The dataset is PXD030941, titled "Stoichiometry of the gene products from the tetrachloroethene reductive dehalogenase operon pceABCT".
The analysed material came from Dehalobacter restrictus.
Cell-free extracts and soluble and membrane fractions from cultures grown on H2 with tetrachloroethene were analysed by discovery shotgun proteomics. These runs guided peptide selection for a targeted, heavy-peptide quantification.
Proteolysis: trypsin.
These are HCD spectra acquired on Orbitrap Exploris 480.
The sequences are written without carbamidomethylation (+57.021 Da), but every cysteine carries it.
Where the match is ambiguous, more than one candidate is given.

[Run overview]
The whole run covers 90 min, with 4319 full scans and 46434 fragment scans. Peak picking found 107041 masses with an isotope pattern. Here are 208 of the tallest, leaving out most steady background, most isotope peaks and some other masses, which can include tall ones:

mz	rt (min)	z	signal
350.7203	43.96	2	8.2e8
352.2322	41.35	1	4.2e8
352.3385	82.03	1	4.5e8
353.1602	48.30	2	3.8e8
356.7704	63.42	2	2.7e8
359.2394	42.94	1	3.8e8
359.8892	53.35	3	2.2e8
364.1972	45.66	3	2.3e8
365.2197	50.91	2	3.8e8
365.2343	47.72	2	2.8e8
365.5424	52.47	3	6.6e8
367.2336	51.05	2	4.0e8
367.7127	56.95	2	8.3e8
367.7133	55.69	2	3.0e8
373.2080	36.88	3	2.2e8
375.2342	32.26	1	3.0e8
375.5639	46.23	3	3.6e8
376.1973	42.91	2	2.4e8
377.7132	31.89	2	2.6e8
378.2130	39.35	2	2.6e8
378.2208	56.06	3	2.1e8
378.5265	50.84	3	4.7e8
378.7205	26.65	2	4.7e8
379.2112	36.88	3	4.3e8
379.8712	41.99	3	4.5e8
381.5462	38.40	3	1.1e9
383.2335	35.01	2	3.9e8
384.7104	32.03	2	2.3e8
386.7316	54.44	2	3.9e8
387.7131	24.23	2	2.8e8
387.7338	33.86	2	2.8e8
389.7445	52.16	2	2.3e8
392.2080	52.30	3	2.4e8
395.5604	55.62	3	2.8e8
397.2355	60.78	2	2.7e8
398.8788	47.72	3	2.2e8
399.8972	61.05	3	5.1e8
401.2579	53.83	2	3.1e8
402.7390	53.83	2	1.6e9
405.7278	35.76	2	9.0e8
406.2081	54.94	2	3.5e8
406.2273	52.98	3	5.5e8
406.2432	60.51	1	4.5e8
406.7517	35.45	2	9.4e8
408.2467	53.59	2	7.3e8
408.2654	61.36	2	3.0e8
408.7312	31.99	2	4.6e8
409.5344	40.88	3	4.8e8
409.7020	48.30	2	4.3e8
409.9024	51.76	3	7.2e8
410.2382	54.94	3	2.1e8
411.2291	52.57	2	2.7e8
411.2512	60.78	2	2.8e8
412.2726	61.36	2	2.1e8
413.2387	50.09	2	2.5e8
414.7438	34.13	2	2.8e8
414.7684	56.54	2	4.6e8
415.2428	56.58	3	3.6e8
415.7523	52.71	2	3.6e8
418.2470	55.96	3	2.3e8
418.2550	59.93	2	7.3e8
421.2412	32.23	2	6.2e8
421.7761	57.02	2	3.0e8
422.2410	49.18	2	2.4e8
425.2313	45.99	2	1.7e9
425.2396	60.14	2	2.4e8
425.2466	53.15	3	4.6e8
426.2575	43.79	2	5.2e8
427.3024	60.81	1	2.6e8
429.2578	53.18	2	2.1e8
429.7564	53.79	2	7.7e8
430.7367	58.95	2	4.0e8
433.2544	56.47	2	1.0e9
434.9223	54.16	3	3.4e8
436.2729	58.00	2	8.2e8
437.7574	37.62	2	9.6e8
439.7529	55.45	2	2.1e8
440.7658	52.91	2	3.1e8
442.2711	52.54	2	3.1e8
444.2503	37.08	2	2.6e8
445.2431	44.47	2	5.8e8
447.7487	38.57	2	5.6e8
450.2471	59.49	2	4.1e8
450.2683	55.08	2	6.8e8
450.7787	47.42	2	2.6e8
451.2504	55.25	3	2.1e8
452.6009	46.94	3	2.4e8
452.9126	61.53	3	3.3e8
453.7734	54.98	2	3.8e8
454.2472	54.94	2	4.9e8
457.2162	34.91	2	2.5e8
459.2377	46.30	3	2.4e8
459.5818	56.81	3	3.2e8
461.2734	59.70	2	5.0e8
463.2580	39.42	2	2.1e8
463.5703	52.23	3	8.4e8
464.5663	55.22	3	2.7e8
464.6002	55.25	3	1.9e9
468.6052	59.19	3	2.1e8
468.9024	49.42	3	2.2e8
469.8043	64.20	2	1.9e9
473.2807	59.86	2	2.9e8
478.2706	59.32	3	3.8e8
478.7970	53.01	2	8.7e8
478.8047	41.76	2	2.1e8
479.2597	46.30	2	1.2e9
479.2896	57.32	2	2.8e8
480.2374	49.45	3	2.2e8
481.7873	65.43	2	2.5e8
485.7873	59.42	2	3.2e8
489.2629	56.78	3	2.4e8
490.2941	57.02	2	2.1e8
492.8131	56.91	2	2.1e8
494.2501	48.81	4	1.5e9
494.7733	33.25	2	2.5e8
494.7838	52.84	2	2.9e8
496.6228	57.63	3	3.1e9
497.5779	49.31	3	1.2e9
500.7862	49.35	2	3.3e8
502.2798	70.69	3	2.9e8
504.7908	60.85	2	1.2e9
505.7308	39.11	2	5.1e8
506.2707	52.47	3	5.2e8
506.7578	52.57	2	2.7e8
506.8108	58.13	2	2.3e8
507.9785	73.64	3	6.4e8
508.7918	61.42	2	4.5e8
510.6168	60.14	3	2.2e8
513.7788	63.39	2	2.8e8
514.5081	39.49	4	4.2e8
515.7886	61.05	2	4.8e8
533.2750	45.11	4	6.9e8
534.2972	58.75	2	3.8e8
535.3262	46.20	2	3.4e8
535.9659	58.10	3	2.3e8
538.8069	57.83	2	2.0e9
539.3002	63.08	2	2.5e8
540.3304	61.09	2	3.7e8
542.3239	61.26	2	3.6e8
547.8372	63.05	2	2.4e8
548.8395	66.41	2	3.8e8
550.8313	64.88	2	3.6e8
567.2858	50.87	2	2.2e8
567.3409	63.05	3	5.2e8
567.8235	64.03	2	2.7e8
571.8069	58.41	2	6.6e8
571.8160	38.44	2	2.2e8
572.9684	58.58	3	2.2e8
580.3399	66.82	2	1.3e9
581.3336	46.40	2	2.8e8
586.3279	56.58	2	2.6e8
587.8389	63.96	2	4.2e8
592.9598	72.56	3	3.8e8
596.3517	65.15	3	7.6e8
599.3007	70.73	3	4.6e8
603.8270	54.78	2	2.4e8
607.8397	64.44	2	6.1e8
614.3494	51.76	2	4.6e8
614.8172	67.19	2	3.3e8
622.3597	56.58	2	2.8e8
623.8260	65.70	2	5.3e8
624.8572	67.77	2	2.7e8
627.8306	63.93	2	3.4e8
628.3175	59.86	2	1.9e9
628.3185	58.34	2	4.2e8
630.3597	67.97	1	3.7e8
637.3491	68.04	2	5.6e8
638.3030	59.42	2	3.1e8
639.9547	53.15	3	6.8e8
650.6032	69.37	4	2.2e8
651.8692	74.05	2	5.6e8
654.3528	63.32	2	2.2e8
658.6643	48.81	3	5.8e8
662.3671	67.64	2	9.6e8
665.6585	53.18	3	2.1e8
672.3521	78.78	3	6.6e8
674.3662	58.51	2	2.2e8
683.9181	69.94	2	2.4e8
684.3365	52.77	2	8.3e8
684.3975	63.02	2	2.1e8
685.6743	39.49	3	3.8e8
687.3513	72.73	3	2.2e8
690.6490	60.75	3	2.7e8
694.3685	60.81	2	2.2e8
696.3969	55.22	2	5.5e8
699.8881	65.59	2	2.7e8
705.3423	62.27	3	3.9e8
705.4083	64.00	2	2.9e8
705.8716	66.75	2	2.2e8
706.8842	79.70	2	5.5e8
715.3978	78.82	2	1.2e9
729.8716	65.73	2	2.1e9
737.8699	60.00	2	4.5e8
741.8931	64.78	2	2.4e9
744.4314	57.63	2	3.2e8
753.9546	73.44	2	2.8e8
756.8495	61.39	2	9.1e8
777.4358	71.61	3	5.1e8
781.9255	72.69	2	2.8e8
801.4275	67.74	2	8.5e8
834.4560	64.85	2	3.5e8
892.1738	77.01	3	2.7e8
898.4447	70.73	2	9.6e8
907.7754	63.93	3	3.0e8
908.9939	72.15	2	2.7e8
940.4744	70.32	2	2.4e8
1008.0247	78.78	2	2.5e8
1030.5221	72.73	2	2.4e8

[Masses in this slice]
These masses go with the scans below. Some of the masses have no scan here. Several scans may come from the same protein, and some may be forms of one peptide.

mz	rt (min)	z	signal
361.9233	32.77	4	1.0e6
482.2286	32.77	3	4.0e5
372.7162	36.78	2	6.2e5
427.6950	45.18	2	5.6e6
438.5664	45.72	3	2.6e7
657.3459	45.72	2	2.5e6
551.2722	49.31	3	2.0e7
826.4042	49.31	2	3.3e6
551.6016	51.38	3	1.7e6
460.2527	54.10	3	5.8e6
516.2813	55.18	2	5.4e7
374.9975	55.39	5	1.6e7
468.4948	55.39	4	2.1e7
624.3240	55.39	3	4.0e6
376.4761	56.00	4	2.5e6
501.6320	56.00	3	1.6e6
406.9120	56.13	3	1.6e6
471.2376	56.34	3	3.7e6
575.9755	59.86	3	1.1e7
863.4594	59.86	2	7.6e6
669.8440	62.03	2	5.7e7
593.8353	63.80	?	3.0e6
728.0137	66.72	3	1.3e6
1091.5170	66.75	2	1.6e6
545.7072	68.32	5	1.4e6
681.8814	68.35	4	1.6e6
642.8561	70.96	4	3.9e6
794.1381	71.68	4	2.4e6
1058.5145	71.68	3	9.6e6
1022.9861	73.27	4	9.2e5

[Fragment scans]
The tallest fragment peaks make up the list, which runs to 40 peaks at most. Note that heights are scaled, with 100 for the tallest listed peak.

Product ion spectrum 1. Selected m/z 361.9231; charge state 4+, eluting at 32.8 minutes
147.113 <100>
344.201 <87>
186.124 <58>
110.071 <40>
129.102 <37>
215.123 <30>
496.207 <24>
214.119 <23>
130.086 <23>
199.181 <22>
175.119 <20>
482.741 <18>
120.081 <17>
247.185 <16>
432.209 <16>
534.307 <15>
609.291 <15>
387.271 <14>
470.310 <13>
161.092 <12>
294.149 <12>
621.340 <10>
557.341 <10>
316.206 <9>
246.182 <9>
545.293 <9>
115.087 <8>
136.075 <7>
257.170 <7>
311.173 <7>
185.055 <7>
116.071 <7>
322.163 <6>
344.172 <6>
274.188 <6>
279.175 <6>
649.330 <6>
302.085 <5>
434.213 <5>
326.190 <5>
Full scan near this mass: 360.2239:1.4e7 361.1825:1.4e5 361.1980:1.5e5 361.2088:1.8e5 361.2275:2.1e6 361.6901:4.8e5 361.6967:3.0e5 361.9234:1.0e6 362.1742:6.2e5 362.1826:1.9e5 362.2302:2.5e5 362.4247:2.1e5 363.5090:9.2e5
Annotated peaks: 147.113 = y1; 434.213 = y8 2+; 482.741 = y9 2+; 322.163 = y9 3+; 129.102 = y1-H2O; 130.086 = y1-NH3; 186.124 = y2-H2O; 110.071 = imm(H); 120.081 = imm(F)
Proposed peptides: {"DDIHPGFHQHGGK": "60%"}

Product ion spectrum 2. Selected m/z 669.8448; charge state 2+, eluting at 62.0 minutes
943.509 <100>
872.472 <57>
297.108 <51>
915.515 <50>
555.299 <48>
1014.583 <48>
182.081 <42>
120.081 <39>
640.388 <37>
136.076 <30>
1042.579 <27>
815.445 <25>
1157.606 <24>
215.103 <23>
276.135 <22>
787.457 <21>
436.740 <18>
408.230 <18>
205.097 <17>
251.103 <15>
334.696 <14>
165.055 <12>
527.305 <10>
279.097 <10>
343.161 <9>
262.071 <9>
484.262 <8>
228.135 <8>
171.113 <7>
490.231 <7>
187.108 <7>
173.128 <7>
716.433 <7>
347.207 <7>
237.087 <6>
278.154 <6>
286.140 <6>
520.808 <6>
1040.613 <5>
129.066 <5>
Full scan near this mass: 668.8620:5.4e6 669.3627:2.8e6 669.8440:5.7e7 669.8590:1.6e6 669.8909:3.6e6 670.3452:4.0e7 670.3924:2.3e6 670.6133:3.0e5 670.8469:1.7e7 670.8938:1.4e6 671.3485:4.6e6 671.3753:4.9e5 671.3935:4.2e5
Annotated peaks: 182.081 = y1; 297.108 = y2; 484.262 = b4; 555.299 = b5; 334.696 = b6 2+; 815.445 = b7; 408.230 = b7 2+; 872.472 = b8; 436.740 = b8 2+; 943.509 = b9; 1042.579 = b10; 1157.606 = b11; 279.097 = y2-H2O; 527.305 = a5; 787.457 = a7; 915.515 = a9; 1014.583 = a10; 129.066 = int(GA); 171.113 = int(AV); 187.108 = int(VD-CO); 205.097 = int(FG); 215.103 = int(VD); 228.135 = int(GAV); 276.135 = int(FGA); 286.140 = int(AVD); 343.161 = int(GAVD); 120.081 = imm(F); 136.076 = imm(Y)
Proposed peptides: {"RNVNAIFGAVDY": "99%"}

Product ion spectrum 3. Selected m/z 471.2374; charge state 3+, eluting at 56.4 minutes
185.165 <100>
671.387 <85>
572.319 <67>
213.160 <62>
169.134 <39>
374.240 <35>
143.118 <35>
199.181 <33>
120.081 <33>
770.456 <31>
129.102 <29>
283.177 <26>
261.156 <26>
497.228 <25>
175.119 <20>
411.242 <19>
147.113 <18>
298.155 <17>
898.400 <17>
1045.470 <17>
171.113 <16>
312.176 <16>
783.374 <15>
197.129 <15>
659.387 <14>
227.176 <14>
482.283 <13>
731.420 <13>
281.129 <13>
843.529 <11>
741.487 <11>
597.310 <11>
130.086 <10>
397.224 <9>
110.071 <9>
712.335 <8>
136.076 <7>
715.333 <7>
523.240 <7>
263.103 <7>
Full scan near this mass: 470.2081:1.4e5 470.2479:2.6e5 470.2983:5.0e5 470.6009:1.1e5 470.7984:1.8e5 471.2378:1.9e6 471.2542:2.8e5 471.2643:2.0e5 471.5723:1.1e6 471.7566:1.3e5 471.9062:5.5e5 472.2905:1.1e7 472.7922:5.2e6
Annotated peaks: 175.119 = y1; 312.176 = y2; 411.242 = y3; 482.283 = y4; 597.310 = y5; 712.335 = y6; 783.374 = y7; 898.400 = y8; 1045.470 = y9; 523.240 = y9 2+; 171.113 = b2; 143.118 = a2; 110.071 = imm(H); 120.081 = imm(F)
Proposed peptides: {"GIPVFDADDAVHR": "99%"}

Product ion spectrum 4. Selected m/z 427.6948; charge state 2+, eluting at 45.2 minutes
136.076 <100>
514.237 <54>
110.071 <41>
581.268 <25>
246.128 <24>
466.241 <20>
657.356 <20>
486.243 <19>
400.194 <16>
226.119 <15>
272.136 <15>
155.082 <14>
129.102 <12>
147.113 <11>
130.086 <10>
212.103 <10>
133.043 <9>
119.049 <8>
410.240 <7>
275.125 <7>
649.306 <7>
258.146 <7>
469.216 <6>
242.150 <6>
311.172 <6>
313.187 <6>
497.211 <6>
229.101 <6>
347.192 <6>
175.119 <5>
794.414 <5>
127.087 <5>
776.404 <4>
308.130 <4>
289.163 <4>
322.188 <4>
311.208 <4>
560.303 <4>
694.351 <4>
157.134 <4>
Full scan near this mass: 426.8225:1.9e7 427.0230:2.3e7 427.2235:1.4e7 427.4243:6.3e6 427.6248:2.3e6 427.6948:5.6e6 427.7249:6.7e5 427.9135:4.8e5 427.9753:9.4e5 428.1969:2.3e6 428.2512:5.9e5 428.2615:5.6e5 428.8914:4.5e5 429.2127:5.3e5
Annotated peaks: none
Proposed peptides: none found
Part of the spectrum fits: RDQNYPGAIAIHHPNVAEK [z=5] - 147.113 = y1; 272.136 = b2; 347.192 = y3; 400.194 = b3; 514.237 = b4; 560.303 = y5; 657.356 = y6; 794.414 = y7

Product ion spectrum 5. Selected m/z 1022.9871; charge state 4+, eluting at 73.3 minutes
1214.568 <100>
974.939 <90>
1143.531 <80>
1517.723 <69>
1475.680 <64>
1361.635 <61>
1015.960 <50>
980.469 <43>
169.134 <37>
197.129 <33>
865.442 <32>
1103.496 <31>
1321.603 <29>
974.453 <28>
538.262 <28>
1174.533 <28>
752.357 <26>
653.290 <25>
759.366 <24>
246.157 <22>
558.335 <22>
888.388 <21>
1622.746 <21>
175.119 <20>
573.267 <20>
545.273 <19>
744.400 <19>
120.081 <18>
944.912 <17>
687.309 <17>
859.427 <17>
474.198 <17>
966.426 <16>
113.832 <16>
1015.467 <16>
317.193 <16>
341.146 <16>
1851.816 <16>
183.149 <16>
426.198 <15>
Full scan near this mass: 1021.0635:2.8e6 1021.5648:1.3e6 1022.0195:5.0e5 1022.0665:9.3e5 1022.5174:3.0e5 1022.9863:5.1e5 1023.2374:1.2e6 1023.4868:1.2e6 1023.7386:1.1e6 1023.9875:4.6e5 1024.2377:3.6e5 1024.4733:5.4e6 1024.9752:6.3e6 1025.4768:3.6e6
Annotated peaks: 175.119 = y1; 246.157 = y2; 317.193 = y3; 558.335 = y5; 744.400 = y7; 859.427 = y8; 974.453 = y9; 1103.496 = y10; 1174.533 = y11; 1321.603 = y12; 1517.723 = y14; 759.366 = y14 2+; 944.912 = b18 2+; 120.081 = imm(F)
Proposed peptides: {"VSGCTVHFVDEGMDSGPIILQETVPVFAEDDADQLAAR": "90%"}

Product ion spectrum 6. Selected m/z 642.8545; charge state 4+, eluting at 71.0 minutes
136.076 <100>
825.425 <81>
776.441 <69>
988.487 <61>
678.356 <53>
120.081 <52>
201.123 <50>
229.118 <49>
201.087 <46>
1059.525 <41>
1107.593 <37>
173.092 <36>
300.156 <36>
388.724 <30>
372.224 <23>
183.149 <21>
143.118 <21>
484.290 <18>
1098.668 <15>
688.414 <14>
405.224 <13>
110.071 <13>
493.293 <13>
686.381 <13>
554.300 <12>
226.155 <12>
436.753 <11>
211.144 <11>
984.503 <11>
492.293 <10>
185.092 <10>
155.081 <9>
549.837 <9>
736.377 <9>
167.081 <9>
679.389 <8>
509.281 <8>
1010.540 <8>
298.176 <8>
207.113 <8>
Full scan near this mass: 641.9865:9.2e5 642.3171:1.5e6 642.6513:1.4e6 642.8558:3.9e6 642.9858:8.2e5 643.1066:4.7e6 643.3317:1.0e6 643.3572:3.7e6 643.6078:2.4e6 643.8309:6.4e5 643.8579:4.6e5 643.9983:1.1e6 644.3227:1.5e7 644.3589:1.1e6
Annotated peaks: 372.224 = y3; 509.281 = y4; 679.389 = y6; 776.441 = y7; 388.724 = y7 2+; 1010.540 = y9; 1107.593 = y10; 554.300 = y10 2+; 201.087 = b2; 173.092 = a2; 155.081 = int(PG); 167.081 = int(PS-H2O); 183.149 = int(PI-CO); 185.092 = int(PS); 201.123 = int(SL); 211.144 = int(PI); 298.176 = int(PSL); 405.224 = int(PGLH); 688.414 = int(PILNIH); 110.071 = imm(H); 120.081 = imm(F); 136.076 = imm(Y)
Proposed peptides: {"AEYPILNIHPSLLPSFPGLHPQK": "90%"}

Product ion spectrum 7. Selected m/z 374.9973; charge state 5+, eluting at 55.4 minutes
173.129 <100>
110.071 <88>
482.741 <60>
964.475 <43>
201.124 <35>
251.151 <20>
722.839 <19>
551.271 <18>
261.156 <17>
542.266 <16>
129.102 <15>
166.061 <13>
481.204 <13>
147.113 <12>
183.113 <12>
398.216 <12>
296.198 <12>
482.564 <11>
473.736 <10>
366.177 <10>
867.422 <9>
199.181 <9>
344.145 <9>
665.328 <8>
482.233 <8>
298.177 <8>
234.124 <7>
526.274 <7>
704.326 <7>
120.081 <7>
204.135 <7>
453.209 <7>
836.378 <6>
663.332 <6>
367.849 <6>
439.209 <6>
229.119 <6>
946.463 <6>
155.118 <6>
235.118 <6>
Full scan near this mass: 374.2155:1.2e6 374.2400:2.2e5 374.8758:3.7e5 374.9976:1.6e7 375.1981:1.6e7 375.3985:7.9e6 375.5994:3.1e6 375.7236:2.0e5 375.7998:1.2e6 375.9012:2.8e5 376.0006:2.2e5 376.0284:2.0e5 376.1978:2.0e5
Annotated peaks: 147.113 = y1; 204.135 = y2; 261.156 = y3; 398.216 = y4; 526.274 = y5; 663.332 = y6; 867.422 = y8; 964.475 = y9; 482.741 = y9 2+; 551.271 = y10 2+; 367.849 = y10 3+; 665.328 = y12 2+; 722.839 = y13 2+; 482.233 = y13 3+; 201.124 = b2; 129.102 = y1-H2O; 183.113 = b2-H2O; 296.198 = b3-H2O; 173.129 = a2; 229.119 = int(LD); 235.118 = int(HP); 251.151 = int(IH); 344.145 = int(LDD); 366.177 = int(DIH); 439.209 = int(HPGF); 481.204 = int(DDIH); 704.326 = int(PGFHQH); 110.071 = imm(H); 120.081 = imm(F); 482.564 = y13 3+ isotope
Proposed peptides: {"LSLLDDIHPGFHQHGGK": "99%"}

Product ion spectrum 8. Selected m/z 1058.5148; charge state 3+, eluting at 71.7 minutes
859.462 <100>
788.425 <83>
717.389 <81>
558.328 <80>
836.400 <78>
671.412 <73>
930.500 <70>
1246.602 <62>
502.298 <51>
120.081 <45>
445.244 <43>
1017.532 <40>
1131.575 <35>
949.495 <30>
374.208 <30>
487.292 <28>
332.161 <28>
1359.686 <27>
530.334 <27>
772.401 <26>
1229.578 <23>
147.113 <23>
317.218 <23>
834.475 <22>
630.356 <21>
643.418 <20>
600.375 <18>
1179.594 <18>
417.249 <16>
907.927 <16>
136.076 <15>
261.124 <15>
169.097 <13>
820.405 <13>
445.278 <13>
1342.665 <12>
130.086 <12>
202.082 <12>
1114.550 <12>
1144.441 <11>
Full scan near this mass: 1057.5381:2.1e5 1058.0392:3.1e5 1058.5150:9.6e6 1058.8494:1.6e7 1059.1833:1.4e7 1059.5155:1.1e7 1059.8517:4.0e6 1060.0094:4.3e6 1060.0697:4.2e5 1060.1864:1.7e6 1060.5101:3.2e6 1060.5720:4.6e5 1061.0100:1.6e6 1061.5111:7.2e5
Annotated peaks: 147.113 = y1; 317.218 = y3; 445.278 = y5; 502.298 = y6; 630.356 = y7; 717.389 = y8; 788.425 = y9; 859.462 = y10; 930.500 = y11; 1017.532 = y12; 1131.575 = y13; 1246.602 = y14; 1359.686 = y15; 169.097 = b2; 332.161 = b3; 445.244 = b4; 558.328 = b5; 671.412 = b6; 834.475 = b7; 949.495 = b8; 1179.594 = b10; 130.086 = y1-NH3; 1114.550 = y13-NH3; 1229.578 = y14-NH3; 1342.665 = y15-NH3; 417.249 = a4; 530.334 = a5; 643.418 = a6; 202.082 = int(SN); 261.124 = int(PY); 374.208 = int(PYL); 487.292 = int(PYLL); 600.375 = int(PYLLI); 120.081 = imm(F); 136.076 = imm(Y)
Proposed peptides: {"APYLLIYDTETEGSNFLDNSAAASQGGAGIK": "99%"}

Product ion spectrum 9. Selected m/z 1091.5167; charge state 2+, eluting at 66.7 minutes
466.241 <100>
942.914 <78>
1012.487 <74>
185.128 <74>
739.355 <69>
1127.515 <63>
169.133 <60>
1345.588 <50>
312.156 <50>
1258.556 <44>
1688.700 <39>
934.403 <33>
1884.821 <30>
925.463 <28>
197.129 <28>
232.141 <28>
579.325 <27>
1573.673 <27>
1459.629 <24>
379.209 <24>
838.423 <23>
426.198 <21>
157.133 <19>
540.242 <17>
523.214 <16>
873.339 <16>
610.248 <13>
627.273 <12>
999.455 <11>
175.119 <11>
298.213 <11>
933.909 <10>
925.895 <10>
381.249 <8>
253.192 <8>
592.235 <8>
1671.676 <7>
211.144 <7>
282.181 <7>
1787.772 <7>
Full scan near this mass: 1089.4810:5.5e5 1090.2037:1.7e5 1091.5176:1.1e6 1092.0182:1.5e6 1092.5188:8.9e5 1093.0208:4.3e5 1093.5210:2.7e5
Annotated peaks: 175.119 = y1; 232.141 = y2; 379.209 = y3; 466.241 = y4; 579.325 = y5; 739.355 = y6; 838.423 = y7; 925.463 = y8; 1012.487 = y9; 1127.515 = y10; 1258.556 = y11; 1345.588 = y12; 1459.629 = y13; 1573.673 = y14; 1688.700 = y15; 1787.772 = y16; 1884.821 = y17; 942.914 = y17 2+; 999.455 = y18 2+; 185.128 = b2; 298.213 = b3; 1671.676 = y15-NH3; 933.909 = y17-H2O 2+; 934.403 = y17-NH3 2+; 157.133 = a2; 169.133 = int(PV-CO); 197.129 = int(PV); 211.144 = int(IP); 282.181 = int(AIP); 312.156 = int(PVD); 381.249 = int(AIPV); 426.198 = int(PVDN); 540.242 = int(PVDNN); 627.273 = int(PVDNNS)
Proposed peptides: {"IAIPVDNNSMDSSVCISFGR": "99%"}

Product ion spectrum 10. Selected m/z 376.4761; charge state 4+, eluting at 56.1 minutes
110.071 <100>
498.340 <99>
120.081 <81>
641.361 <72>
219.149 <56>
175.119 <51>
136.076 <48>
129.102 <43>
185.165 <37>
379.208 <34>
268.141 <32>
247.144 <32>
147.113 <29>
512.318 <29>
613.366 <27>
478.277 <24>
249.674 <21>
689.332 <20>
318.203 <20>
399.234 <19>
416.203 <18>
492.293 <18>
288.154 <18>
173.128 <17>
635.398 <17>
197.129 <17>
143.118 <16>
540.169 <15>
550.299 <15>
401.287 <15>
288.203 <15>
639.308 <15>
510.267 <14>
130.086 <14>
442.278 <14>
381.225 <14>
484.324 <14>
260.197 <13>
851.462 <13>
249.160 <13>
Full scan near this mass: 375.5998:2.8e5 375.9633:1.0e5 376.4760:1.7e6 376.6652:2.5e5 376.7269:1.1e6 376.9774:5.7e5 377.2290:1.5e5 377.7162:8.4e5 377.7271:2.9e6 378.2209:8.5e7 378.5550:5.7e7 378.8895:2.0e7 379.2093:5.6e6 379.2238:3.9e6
Annotated peaks: 175.119 = y1; 288.203 = y2; 401.287 = y3; 498.340 = y4; 249.674 = y4 2+; 635.398 = y5; 318.203 = y5 2+; 268.141 = b2-NH3; 381.225 = b3-NH3; 510.267 = b4-NH3; 639.308 = b5-NH3; 851.462 = b7-NH3; 399.234 = int(RLE); 110.071 = imm(H)
Proposed peptides: {"QRLEELVHPLIR": "90%"}

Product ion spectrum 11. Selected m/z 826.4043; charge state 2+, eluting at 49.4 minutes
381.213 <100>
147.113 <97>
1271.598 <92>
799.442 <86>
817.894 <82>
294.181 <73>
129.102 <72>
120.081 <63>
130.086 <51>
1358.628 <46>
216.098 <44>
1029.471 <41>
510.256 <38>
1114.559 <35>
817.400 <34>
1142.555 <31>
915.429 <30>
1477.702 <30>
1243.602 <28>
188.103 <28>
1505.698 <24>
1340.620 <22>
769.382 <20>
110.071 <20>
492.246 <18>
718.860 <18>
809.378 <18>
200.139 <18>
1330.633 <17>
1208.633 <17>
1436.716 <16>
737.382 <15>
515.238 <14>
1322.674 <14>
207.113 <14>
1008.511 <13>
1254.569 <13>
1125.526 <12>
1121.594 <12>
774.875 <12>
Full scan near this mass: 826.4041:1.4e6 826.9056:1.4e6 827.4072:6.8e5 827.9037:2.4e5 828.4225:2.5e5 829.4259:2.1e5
Annotated peaks: 147.113 = y1; 294.181 = y2; 381.213 = y3; 510.256 = y4; 737.382 = y6; 1008.511 = y8; 1121.594 = y9; 1208.633 = y10; 1322.674 = y11; 1436.716 = y12; 718.860 = y12 2+; 769.382 = y13 2+; 216.098 = b2; 915.429 = b8; 1029.471 = b9; 515.238 = b9 2+; 1142.555 = b10; 1271.598 = b11; 1358.628 = b12; 1505.698 = b13; 129.102 = y1-H2O; 130.086 = y1-NH3; 492.246 = y4-H2O; 1125.526 = b10-NH3; 1254.569 = b11-NH3; 1340.620 = b12-H2O; 188.103 = a2; 1114.559 = a10; 1243.602 = a11; 1330.633 = a12; 1477.702 = a13; 817.400 = p-H2O 2+; 817.894 = p-NH3 2+; 120.081 = imm(F)
Proposed peptides: {"NTNNSIRDNIESFK": "99%"}

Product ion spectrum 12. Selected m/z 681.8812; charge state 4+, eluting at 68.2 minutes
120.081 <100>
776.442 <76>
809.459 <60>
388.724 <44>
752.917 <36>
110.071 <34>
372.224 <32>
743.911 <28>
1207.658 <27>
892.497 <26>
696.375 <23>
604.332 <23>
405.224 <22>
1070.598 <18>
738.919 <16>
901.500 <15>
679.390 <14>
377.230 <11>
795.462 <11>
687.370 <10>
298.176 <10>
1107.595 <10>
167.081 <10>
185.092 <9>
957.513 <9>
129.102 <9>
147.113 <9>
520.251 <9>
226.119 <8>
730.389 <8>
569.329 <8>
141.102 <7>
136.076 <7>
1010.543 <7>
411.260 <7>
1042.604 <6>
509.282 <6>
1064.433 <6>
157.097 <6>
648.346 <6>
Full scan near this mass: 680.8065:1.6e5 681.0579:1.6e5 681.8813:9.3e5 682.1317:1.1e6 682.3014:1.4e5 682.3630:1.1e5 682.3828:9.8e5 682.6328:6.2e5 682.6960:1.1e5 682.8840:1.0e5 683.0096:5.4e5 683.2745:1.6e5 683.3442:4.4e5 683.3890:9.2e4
Relative to scan 6, this peptide measures about 156.11 Da heavier. Recurring here: scan 6's y3, y4, y6, y7, y7 2+, y9 and y10.
Annotated peaks: 147.113 = y1; 372.224 = y3; 509.282 = y4; 679.390 = y6; 776.442 = y7; 388.724 = y7 2+; 1010.543 = y9; 1107.595 = y10; 520.251 = b4; 730.389 = b6; 957.513 = b8; 1070.598 = b9; 1207.658 = b10; 604.332 = b10 2+; 696.375 = b12 2+; 752.917 = b13 2+; 809.459 = b14 2+; 901.500 = b16 2+; 129.102 = y1-H2O; 687.370 = b12-H2O 2+; 743.911 = b13-H2O 2+; 892.497 = b16-H2O 2+; 1042.604 = a9; 157.097 = int(PS-CO); 167.081 = int(PS-H2O); 185.092 = int(PS); 226.119 = int(PQ); 298.176 = int(PSL); 405.224 = int(PGLH); 411.260 = int(PSLL); 110.071 = imm(H); 120.081 = imm(F); 136.076 = imm(Y)
Proposed peptides: {"RAEYPILNIHPSLLPSFPGLHPQK": "99%"}

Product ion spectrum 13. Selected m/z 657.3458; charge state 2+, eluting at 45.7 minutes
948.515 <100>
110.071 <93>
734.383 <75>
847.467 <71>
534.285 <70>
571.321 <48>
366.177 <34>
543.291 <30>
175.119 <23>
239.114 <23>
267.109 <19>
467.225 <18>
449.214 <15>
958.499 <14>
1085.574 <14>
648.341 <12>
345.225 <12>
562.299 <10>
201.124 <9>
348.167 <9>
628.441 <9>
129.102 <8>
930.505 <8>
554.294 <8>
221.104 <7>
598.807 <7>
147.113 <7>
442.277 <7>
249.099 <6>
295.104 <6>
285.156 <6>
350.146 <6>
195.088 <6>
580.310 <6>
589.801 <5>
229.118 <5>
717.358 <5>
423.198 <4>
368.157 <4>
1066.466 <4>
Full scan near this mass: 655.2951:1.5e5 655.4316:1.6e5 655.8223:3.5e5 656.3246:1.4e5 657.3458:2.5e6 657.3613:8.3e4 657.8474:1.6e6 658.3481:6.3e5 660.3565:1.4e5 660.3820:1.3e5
Annotated peaks: 175.119 = y1; 345.225 = y3; 571.321 = y5; 734.383 = y6; 847.467 = y7; 948.515 = y8; 1085.574 = y9; 543.291 = y9 2+; 229.118 = b2; 366.177 = b3; 467.225 = b4; 580.310 = b5; 554.294 = y5-NH3; 717.358 = y6-NH3; 930.505 = y8-H2O; 534.285 = y9-H2O 2+; 598.807 = y10-H2O 2+; 348.167 = b3-H2O; 449.214 = b4-H2O; 562.299 = b5-H2O; 201.124 = a2; 648.341 = p-H2O 2+; 221.104 = int(HT-H2O); 239.114 = int(HT); 249.099 = int(EH-H2O); 267.109 = int(EH); 350.146 = int(EHT-H2O); 368.157 = int(EHT); 110.071 = imm(H)
Proposed peptides: {"VEHTIYPEAVR": "99%"}

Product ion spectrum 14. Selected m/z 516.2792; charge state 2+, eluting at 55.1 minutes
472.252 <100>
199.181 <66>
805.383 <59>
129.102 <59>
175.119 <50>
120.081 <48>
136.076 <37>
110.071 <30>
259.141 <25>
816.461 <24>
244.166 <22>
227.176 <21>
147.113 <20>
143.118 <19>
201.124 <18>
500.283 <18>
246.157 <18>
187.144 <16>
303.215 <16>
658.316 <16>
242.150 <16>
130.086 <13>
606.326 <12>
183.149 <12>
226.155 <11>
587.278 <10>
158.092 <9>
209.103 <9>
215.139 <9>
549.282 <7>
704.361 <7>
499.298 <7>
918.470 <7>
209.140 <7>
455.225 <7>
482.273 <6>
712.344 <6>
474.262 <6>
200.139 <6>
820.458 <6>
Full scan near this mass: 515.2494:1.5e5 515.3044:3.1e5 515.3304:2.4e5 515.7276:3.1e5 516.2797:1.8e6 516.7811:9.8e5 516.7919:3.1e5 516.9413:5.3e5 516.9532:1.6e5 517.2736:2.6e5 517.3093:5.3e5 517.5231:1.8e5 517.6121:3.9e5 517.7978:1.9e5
Annotated peaks: 175.119 = y1; 246.157 = y2; 472.252 = y4; 587.278 = y5; 658.316 = y6; 805.383 = y7; 918.470 = y8; 227.176 = b2; 158.092 = y1-NH3; 455.225 = y4-NH3; 199.181 = a2; 120.081 = imm(F)
Proposed peptides: {"IIFADPEAR": "99%"}

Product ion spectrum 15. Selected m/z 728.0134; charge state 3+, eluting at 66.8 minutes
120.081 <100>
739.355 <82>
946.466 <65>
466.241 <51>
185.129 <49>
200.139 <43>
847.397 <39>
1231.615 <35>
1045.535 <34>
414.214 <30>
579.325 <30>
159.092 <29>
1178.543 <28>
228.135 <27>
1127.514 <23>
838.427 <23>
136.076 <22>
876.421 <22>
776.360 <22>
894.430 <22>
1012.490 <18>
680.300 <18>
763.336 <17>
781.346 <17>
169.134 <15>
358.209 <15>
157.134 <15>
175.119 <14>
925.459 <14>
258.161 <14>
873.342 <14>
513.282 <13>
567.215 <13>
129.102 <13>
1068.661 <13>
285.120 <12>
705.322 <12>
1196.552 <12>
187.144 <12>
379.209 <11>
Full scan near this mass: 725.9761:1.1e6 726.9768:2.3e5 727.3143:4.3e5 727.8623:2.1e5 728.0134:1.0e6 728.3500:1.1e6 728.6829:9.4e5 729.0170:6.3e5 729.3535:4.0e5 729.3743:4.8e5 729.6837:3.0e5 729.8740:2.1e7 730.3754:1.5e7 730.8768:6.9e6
The same neutral mass as scan 9, at another charge and at about the same time. The peaks in common include that scan's y3, y4, y5, y6, y7, y8, y9 and y10.
Annotated peaks: 175.119 = y1; 379.209 = y3; 466.241 = y4; 579.325 = y5; 739.355 = y6; 838.427 = y7; 925.459 = y8; 1012.490 = y9; 1127.514 = y10; 185.129 = b2; 157.134 = a2; 120.081 = imm(F)
Proposed peptides: {"IAIPVDNNSMDSSVCISFGR": "99%"}

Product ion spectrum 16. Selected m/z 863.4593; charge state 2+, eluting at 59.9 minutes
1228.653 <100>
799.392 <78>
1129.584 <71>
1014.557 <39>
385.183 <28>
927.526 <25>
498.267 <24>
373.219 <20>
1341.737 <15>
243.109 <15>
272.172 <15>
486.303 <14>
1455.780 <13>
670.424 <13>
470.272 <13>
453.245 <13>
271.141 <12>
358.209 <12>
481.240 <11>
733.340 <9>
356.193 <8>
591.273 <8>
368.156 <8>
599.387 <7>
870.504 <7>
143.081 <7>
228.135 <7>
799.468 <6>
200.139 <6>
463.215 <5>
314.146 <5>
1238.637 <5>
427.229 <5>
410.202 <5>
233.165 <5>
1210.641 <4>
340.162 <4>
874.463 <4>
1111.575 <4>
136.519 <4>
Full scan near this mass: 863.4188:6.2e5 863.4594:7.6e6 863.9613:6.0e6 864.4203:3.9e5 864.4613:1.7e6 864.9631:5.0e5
Annotated peaks: 272.172 = y2; 373.219 = y3; 486.303 = y4; 599.387 = y5; 670.424 = y6; 799.468 = y7; 870.504 = y8; 927.526 = y9; 1014.557 = y10; 1129.584 = y11; 1228.653 = y12; 1341.737 = y13; 1455.780 = y14; 143.081 = b2; 271.141 = b3; 385.183 = b4; 498.267 = b5; 799.392 = b8; 356.193 = y3-NH3; 1111.575 = y11-H2O; 1210.641 = y12-H2O; 368.156 = b4-NH3; 481.240 = b5-NH3; 470.272 = a5; 200.139 = int(NI-CO); 228.135 = int(NI); 243.109 = int(QN); 314.146 = int(AQN); 427.229 = int(AQNI)
Proposed peptides: {"AAQNIVDSGAEAIITPR": "99%"}

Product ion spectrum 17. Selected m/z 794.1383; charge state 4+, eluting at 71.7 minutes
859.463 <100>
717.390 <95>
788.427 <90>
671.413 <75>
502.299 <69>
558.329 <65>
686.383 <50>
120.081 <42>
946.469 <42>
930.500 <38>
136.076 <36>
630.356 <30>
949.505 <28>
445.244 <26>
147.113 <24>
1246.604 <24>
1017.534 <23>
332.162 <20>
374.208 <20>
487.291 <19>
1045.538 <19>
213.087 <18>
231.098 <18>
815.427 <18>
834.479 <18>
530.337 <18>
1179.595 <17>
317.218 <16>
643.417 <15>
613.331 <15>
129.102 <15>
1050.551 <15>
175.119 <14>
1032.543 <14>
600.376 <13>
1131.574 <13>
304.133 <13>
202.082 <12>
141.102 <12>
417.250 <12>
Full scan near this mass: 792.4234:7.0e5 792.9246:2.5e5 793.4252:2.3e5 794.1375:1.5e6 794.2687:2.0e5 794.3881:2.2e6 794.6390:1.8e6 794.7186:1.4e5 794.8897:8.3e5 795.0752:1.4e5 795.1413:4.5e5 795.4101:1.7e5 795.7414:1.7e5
The same neutral mass as scan 8, in a different charge state and at about the same time. The peaks in common include scan 8's y7, y8, y9, y10, y11, y12, y13 and y14.
Annotated peaks: 147.113 = y1; 317.218 = y3; 502.299 = y6; 630.356 = y7; 717.390 = y8; 788.427 = y9; 859.463 = y10; 930.500 = y11; 1017.534 = y12; 1131.574 = y13; 1246.604 = y14; 332.162 = b3; 445.244 = b4; 558.329 = b5; 671.413 = b6; 834.479 = b7; 949.505 = b8; 1050.551 = b9; 1179.595 = b10; 129.102 = y1-H2O; 613.331 = y7-NH3; 1032.543 = b9-H2O; 141.102 = a2; 417.250 = a4; 530.337 = a5; 643.417 = a6; 202.082 = int(SN); 213.087 = int(TE-H2O); 231.098 = int(TE); 374.208 = int(PYL); 487.291 = int(PYLL); 600.376 = int(PYLLI); 120.081 = imm(F); 136.076 = imm(Y)
Proposed peptides: {"APYLLIYDTETEGSNFLDNSAAASQGGAGIK": "98%"}

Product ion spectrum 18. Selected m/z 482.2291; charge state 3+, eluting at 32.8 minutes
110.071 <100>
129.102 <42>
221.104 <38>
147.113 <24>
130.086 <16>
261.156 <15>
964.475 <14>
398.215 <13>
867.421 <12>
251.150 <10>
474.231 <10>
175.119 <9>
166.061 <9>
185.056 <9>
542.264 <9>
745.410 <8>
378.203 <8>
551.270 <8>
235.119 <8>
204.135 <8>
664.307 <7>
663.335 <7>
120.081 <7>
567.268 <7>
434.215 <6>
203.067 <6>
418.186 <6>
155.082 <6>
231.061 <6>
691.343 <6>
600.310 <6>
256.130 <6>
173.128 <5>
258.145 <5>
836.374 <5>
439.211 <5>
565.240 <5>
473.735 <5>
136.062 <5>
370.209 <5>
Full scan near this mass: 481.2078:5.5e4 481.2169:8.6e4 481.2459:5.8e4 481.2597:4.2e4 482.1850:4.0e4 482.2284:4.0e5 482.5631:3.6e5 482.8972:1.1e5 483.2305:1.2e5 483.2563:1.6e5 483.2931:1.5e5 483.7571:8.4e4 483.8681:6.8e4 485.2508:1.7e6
Against scan 7, this peptide measures about 426.28 Da lighter. Recurring here: scan 7's y1, y2, y3, y4, y6, y8, y9 and y10 2+.
Annotated peaks: 147.113 = y1; 204.135 = y2; 261.156 = y3; 398.215 = y4; 663.335 = y6; 867.421 = y8; 434.215 = y8 2+; 964.475 = y9; 551.270 = y10 2+; 231.061 = b2; 129.102 = y1-H2O; 130.086 = y1-NH3; 474.231 = y9-NH3 2+; 203.067 = a2; 155.082 = int(PG); 235.119 = int(HP); 251.150 = int(IH); 439.211 = int(HPGF); 567.268 = int(PGFHQ); 110.071 = imm(H); 120.081 = imm(F)
Proposed peptides: {"DDIHPGFHQHGGK": "99%"}

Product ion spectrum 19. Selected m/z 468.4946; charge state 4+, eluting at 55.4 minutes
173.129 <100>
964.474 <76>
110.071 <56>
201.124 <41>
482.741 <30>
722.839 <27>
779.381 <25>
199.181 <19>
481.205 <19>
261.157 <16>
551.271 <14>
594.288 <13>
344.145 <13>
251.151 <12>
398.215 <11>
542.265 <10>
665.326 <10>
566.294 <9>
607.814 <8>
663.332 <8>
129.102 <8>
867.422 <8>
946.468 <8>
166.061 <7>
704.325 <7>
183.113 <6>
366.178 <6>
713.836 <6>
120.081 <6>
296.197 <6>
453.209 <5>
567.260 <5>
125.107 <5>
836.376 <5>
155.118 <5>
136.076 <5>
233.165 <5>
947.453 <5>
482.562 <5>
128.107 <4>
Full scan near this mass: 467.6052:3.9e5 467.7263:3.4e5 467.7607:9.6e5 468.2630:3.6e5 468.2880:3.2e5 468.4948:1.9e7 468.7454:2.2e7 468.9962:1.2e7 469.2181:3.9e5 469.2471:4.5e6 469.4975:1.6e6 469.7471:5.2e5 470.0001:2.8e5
The same neutral mass as scan 7, at another charge and at about the same time. The peaks in common include scan 7's y4, y6, y8, y9, y9 2+, y10 2+, y12 2+ and y13 2+.
Annotated peaks: 261.157 = y3; 398.215 = y4; 663.332 = y6; 867.422 = y8; 964.474 = y9; 482.741 = y9 2+; 551.271 = y10 2+; 607.814 = y11 2+; 665.326 = y12 2+; 722.839 = y13 2+; 779.381 = y14 2+; 201.124 = b2; 129.102 = y1-H2O; 947.453 = y9-NH3; 713.836 = y13-H2O 2+; 183.113 = b2-H2O; 296.197 = b3-H2O; 173.129 = a2; 251.151 = int(IH); 344.145 = int(LDD); 366.178 = int(DIH); 481.205 = int(DDIH); 704.325 = int(PGFHQH); 110.071 = imm(H); 120.081 = imm(F)
Proposed peptides: {"LSLLDDIHPGFHQHGGK": "99%"}

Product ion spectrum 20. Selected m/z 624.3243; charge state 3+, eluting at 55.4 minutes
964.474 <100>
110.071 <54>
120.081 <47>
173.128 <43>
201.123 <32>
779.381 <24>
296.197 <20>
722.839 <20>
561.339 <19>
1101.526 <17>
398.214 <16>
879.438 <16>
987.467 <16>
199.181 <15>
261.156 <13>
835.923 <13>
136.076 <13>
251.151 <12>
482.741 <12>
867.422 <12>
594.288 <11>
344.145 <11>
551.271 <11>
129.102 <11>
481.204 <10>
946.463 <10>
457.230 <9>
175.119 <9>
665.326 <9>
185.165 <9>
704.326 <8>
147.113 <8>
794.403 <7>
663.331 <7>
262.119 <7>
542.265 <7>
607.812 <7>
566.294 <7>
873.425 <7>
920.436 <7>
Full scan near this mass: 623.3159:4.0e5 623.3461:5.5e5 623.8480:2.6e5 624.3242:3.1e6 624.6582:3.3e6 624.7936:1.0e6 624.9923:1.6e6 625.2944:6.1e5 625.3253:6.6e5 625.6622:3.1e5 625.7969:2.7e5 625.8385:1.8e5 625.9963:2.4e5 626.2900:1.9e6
The same neutral mass as scan 7, at another charge and at about the same time. Shared peaks include scan 7's y4, y6, y8, y9, y9 2+, y10 2+, y12 2+ and y13 2+.
Annotated peaks: 147.113 = y1; 261.156 = y3; 398.214 = y4; 663.331 = y6; 867.422 = y8; 964.474 = y9; 482.741 = y9 2+; 1101.526 = y10; 551.271 = y10 2+; 607.812 = y11 2+; 665.326 = y12 2+; 722.839 = y13 2+; 779.381 = y14 2+; 835.923 = y15 2+; 879.438 = y16 2+; 201.123 = b2; 129.102 = y1-H2O; 296.197 = b3-H2O; 173.128 = a2; 251.151 = int(IH); 344.145 = int(LDD); 457.230 = int(LLDD); 481.204 = int(DDIH); 704.326 = int(PGFHQH); 110.071 = imm(H); 120.081 = imm(F)
Proposed peptides: {"LSLLDDIHPGFHQHGGK": "99%"}

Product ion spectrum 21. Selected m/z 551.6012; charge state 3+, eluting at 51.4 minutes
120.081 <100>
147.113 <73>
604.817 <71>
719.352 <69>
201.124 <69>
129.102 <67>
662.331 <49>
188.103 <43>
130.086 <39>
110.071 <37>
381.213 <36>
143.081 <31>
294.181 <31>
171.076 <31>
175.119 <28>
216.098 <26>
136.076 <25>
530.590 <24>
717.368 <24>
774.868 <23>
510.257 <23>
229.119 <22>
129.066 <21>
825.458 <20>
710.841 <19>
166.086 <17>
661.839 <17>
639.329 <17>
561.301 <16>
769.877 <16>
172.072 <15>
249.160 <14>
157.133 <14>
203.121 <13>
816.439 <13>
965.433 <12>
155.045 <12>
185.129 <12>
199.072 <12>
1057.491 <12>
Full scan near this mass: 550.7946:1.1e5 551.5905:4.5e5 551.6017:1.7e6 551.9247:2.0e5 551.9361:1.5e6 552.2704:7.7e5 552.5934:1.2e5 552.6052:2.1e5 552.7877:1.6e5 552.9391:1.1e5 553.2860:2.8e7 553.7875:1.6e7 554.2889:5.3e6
Relative to scan 11, this peptide measures about 0.99 Da heavier. Shared peaks include scan 11's b2, y1, y2, y3 and y4. Moved by the same mass, divided by the ion's charge: that scan's y12 2+ to 719.352, y13 2+ to 769.877.
Annotated peaks: 147.113 = y1; 294.181 = y2; 381.213 = y3; 510.257 = y4; 561.301 = y9 2+; 604.817 = y10 2+; 662.331 = y11 2+; 719.352 = y12 2+; 769.877 = y13 2+; 216.098 = b2; 129.102 = y1-H2O; 130.086 = y1-NH3; 710.841 = y12-NH3 2+; 199.072 = b2-NH3; 188.103 = a2; 201.124 = int(SI); 120.081 = imm(F)
Proposed peptides: {"NTNN[Deamidated]SIRDNIESFK": "60%", "NTN[Deamidated]NSIRDNIESFK": "40%"}
Same sequence; the site is what is uncertain.

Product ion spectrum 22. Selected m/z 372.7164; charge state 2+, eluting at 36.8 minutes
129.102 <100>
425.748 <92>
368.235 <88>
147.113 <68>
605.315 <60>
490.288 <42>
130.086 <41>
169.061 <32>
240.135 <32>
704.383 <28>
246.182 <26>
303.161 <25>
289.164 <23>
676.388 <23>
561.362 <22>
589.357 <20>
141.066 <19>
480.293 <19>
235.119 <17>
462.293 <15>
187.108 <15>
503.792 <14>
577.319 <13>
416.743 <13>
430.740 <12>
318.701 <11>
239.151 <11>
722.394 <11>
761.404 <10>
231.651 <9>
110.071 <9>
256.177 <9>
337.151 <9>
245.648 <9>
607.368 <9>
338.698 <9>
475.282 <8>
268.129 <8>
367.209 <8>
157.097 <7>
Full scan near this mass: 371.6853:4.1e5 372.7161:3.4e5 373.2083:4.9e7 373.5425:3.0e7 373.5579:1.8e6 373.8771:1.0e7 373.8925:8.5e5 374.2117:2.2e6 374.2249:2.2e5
Annotated peaks: none
Proposed peptides: not identified

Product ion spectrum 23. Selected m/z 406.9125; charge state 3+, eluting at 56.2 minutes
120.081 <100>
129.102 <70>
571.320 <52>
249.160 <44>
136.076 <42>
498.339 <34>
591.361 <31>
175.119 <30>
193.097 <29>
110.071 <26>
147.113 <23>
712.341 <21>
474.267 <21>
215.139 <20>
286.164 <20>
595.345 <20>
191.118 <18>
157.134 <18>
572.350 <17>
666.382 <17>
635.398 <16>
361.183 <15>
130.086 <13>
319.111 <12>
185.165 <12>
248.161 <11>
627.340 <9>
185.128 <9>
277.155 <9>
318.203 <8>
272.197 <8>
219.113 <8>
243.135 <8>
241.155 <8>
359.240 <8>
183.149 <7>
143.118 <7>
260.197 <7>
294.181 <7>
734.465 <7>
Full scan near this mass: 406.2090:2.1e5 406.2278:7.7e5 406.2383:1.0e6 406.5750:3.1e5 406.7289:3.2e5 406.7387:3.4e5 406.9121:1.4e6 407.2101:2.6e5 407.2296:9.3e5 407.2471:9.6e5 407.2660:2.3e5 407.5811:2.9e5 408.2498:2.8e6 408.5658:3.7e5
Against scan 10, this peptide measures about 284.16 Da lighter. Shared peaks include scan 10's y1, y4, y5 and y5 2+.
Annotated peaks: 175.119 = y1; 498.339 = y4; 635.398 = y5; 318.203 = y5 2+; 734.465 = y6; 243.135 = b2; 215.139 = a2; 110.071 = imm(H)
Proposed peptides: {"LEELVHPLIR": "99%"}

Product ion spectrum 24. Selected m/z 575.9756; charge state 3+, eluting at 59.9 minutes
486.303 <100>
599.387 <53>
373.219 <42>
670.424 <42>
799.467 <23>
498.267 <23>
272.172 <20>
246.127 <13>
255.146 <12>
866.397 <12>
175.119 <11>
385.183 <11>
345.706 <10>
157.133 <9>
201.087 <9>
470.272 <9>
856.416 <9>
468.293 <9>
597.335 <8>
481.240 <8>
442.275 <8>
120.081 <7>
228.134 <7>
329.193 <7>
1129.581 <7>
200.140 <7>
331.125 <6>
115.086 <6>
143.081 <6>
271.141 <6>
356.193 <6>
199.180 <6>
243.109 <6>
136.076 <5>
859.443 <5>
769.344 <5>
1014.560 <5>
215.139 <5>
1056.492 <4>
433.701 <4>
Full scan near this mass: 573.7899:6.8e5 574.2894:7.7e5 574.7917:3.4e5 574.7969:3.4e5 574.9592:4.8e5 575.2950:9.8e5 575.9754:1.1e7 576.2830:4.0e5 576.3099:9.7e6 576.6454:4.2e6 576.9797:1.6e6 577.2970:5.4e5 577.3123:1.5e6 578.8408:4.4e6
Same neutral mass as scan 16, in a different charge state and at about the same time. Recurring here: that scan's y2, y3, y4, y5, y6, y7, y10 and y11.
Annotated peaks: 175.119 = y1; 272.172 = y2; 373.219 = y3; 486.303 = y4; 599.387 = y5; 670.424 = y6; 799.467 = y7; 1014.560 = y10; 1129.581 = y11; 143.081 = b2; 271.141 = b3; 385.183 = b4; 498.267 = b5; 597.335 = b6; 856.416 = b9; 1056.492 = b11; 255.146 = y2-NH3; 356.193 = y3-NH3; 468.293 = y4-H2O; 481.240 = b5-NH3; 115.086 = a2; 470.272 = a5; 200.140 = int(NI-CO); 201.087 = int(AE); 215.139 = int(IT); 228.134 = int(NI); 243.109 = int(QN); 331.125 = int(DSGA)
Proposed peptides: {"AAQNIVDSGAEAIITPR": "99%"}

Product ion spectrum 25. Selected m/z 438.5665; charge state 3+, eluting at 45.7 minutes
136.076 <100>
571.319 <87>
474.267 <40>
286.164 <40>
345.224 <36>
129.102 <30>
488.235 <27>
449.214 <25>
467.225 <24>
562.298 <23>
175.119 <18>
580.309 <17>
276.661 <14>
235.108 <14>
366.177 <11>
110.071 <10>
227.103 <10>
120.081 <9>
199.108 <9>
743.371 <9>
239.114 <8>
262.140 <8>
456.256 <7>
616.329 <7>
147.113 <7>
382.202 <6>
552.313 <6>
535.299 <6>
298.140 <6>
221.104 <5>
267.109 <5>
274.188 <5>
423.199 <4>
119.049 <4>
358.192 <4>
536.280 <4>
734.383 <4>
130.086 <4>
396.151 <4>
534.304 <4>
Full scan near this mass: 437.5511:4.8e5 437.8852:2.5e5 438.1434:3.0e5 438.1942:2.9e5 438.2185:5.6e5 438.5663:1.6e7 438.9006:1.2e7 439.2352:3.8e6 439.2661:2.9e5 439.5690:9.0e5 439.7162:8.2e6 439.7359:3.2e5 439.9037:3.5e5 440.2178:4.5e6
Same neutral mass as scan 13, at another charge and at about the same time. The peaks in common include scan 13's b3, b4, b5, y1, y3, y5 and y6.
Annotated peaks: 175.119 = y1; 274.188 = y2; 345.224 = y3; 474.267 = y4; 571.319 = y5; 286.164 = y5 2+; 734.383 = y6; 366.177 = b3; 467.225 = b4; 580.309 = b5; 743.371 = b6; 456.256 = y4-H2O; 449.214 = b4-H2O; 562.298 = b5-H2O; 552.313 = a5; 199.108 = int(PE-CO); 221.104 = int(HT-H2O); 227.103 = int(PE); 239.114 = int(HT); 267.109 = int(EH); 298.140 = int(PEA); 110.071 = imm(H); 136.076 = imm(Y)
Proposed peptides: {"VEHTIYPEAVR": "99%"}

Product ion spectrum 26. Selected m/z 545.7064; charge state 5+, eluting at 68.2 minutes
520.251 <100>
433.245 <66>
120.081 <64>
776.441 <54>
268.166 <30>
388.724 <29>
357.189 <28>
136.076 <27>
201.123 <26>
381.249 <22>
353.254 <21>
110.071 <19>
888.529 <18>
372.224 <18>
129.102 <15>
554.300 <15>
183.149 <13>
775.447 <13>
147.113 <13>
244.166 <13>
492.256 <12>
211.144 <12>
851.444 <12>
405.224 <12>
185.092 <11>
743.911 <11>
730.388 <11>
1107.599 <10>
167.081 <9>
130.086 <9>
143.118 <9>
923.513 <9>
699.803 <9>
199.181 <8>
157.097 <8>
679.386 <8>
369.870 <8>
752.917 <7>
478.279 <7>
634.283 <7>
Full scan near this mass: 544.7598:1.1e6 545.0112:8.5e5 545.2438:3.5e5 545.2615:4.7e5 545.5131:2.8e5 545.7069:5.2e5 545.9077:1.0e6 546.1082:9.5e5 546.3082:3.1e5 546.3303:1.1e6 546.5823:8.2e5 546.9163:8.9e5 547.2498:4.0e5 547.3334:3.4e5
The same neutral mass as scan 12, in a different charge state and at about the same time. Shared peaks include that scan's b6, b13 2+, y1, y3, y6, y7, y7 2+ and y10.
Annotated peaks: 147.113 = y1; 372.224 = y3; 679.386 = y6; 776.441 = y7; 388.724 = y7 2+; 923.513 = y8; 1107.599 = y10; 554.300 = y10 2+; 369.870 = y10 3+; 357.189 = b3; 520.251 = b4; 730.388 = b6; 752.917 = b13 2+; 129.102 = y1-H2O; 130.086 = y1-NH3; 492.256 = y4-NH3; 743.911 = b13-H2O 2+; 157.097 = int(PS-CO); 167.081 = int(PS-H2O); 183.149 = int(PI-CO); 185.092 = int(PS); 201.123 = int(SL); 211.144 = int(PI); 268.166 = int(PGL); 405.224 = int(PGLH); 478.279 = int(LNIH); 110.071 = imm(H); 120.081 = imm(F); 136.076 = imm(Y)
Proposed peptides: {"RAEYPILNIHPSLLPSFPGLHPQK": "90%"}

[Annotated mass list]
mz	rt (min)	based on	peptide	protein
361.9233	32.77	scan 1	DDIHPGFHQHGGK (uncertain)	Dinitrogenase iron-molybdenum cofactor biosynthesis protein (A0A857DFP3), if the peptide is right
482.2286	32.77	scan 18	DDIHPGFHQHGGK	Dinitrogenase iron-molybdenum cofactor biosynthesis protein (A0A857DFP3)
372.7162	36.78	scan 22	unknown	-
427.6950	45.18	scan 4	unknown	-
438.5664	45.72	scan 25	VEHTIYPEAVR	purN
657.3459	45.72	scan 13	VEHTIYPEAVR	purN
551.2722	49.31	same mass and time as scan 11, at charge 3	NTNNSIRDNIESFK	Dinitrogenase iron-molybdenum cofactor biosynthesis protein (A0A857DFP3)
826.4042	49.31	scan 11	NTNNSIRDNIESFK	Dinitrogenase iron-molybdenum cofactor biosynthesis protein (A0A857DFP3)
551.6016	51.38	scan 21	NTNN[Deamidated]SIRDNIESFK (site uncertain)	Dinitrogenase iron-molybdenum cofactor biosynthesis protein (A0A857DFP3)
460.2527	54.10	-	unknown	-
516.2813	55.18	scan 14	IIFADPEAR	coaE
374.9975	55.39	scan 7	LSLLDDIHPGFHQHGGK	Dinitrogenase iron-molybdenum cofactor biosynthesis protein (A0A857DFP3)
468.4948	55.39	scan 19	LSLLDDIHPGFHQHGGK	Dinitrogenase iron-molybdenum cofactor biosynthesis protein (A0A857DFP3)
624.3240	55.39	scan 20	LSLLDDIHPGFHQHGGK	Dinitrogenase iron-molybdenum cofactor biosynthesis protein (A0A857DFP3)
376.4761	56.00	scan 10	QRLEELVHPLIR	coaE
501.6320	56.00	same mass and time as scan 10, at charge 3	QRLEELVHPLIR	coaE
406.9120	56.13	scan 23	LEELVHPLIR	coaE
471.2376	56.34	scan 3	GIPVFDADDAVHR	coaE
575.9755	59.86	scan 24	AAQNIVDSGAEAIITPR	Dinitrogenase iron-molybdenum cofactor biosynthesis protein (A0A857DFP3)
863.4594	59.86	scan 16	AAQNIVDSGAEAIITPR	Dinitrogenase iron-molybdenum cofactor biosynthesis protein (A0A857DFP3)
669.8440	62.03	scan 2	RNVNAIFGAVDY	-
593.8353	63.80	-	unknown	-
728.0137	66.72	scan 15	IAIPVDNNSMDSSVCISFGR	Dinitrogenase iron-molybdenum cofactor biosynthesis protein (A0A857DFP3)
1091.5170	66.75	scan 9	IAIPVDNNSMDSSVCISFGR	Dinitrogenase iron-molybdenum cofactor biosynthesis protein (A0A857DFP3)
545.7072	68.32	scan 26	RAEYPILNIHPSLLPSFPGLHPQK	purN
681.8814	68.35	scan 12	RAEYPILNIHPSLLPSFPGLHPQK	purN
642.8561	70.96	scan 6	AEYPILNIHPSLLPSFPGLHPQK	purN
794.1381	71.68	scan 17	APYLLIYDTETEGSNFLDNSAAASQGGAGIK	Dinitrogenase iron-molybdenum cofactor biosynthesis protein (A0A857DFP3)
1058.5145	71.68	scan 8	APYLLIYDTETEGSNFLDNSAAASQGGAGIK	Dinitrogenase iron-molybdenum cofactor biosynthesis protein (A0A857DFP3)
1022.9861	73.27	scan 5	VSGCTVHFVDEGMDSGPIILQETVPVFAEDDADQLAAR	purN

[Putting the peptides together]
- Scans 3, 10, 14 and 23: 4 peptides of Dephospho-CoA kinase (coaE, A0A857DJK6). These scans cover residues 25-37 and 69-89 of its 194 residues.
- Scans 5, 6, 12, 13, 25 and 26: 4 peptides of Phosphoribosylglycinamide formyltransferase (purN, A0A857DHY9). These scans cover residues 99-122, 131-168 and 172-182 of its 202 residues.
- Scans 7, 8, 9, 11, 15, 16, 17, 18, 19, 20, 21 and 24: 6 peptides of Dinitrogenase iron-molybdenum cofactor biosynthesis protein (GQ588_01670, A0A857DFP3). These scans cover residues 3-70, 89-102 and 106-122 of its 122 residues. Scan 1 may belong here too.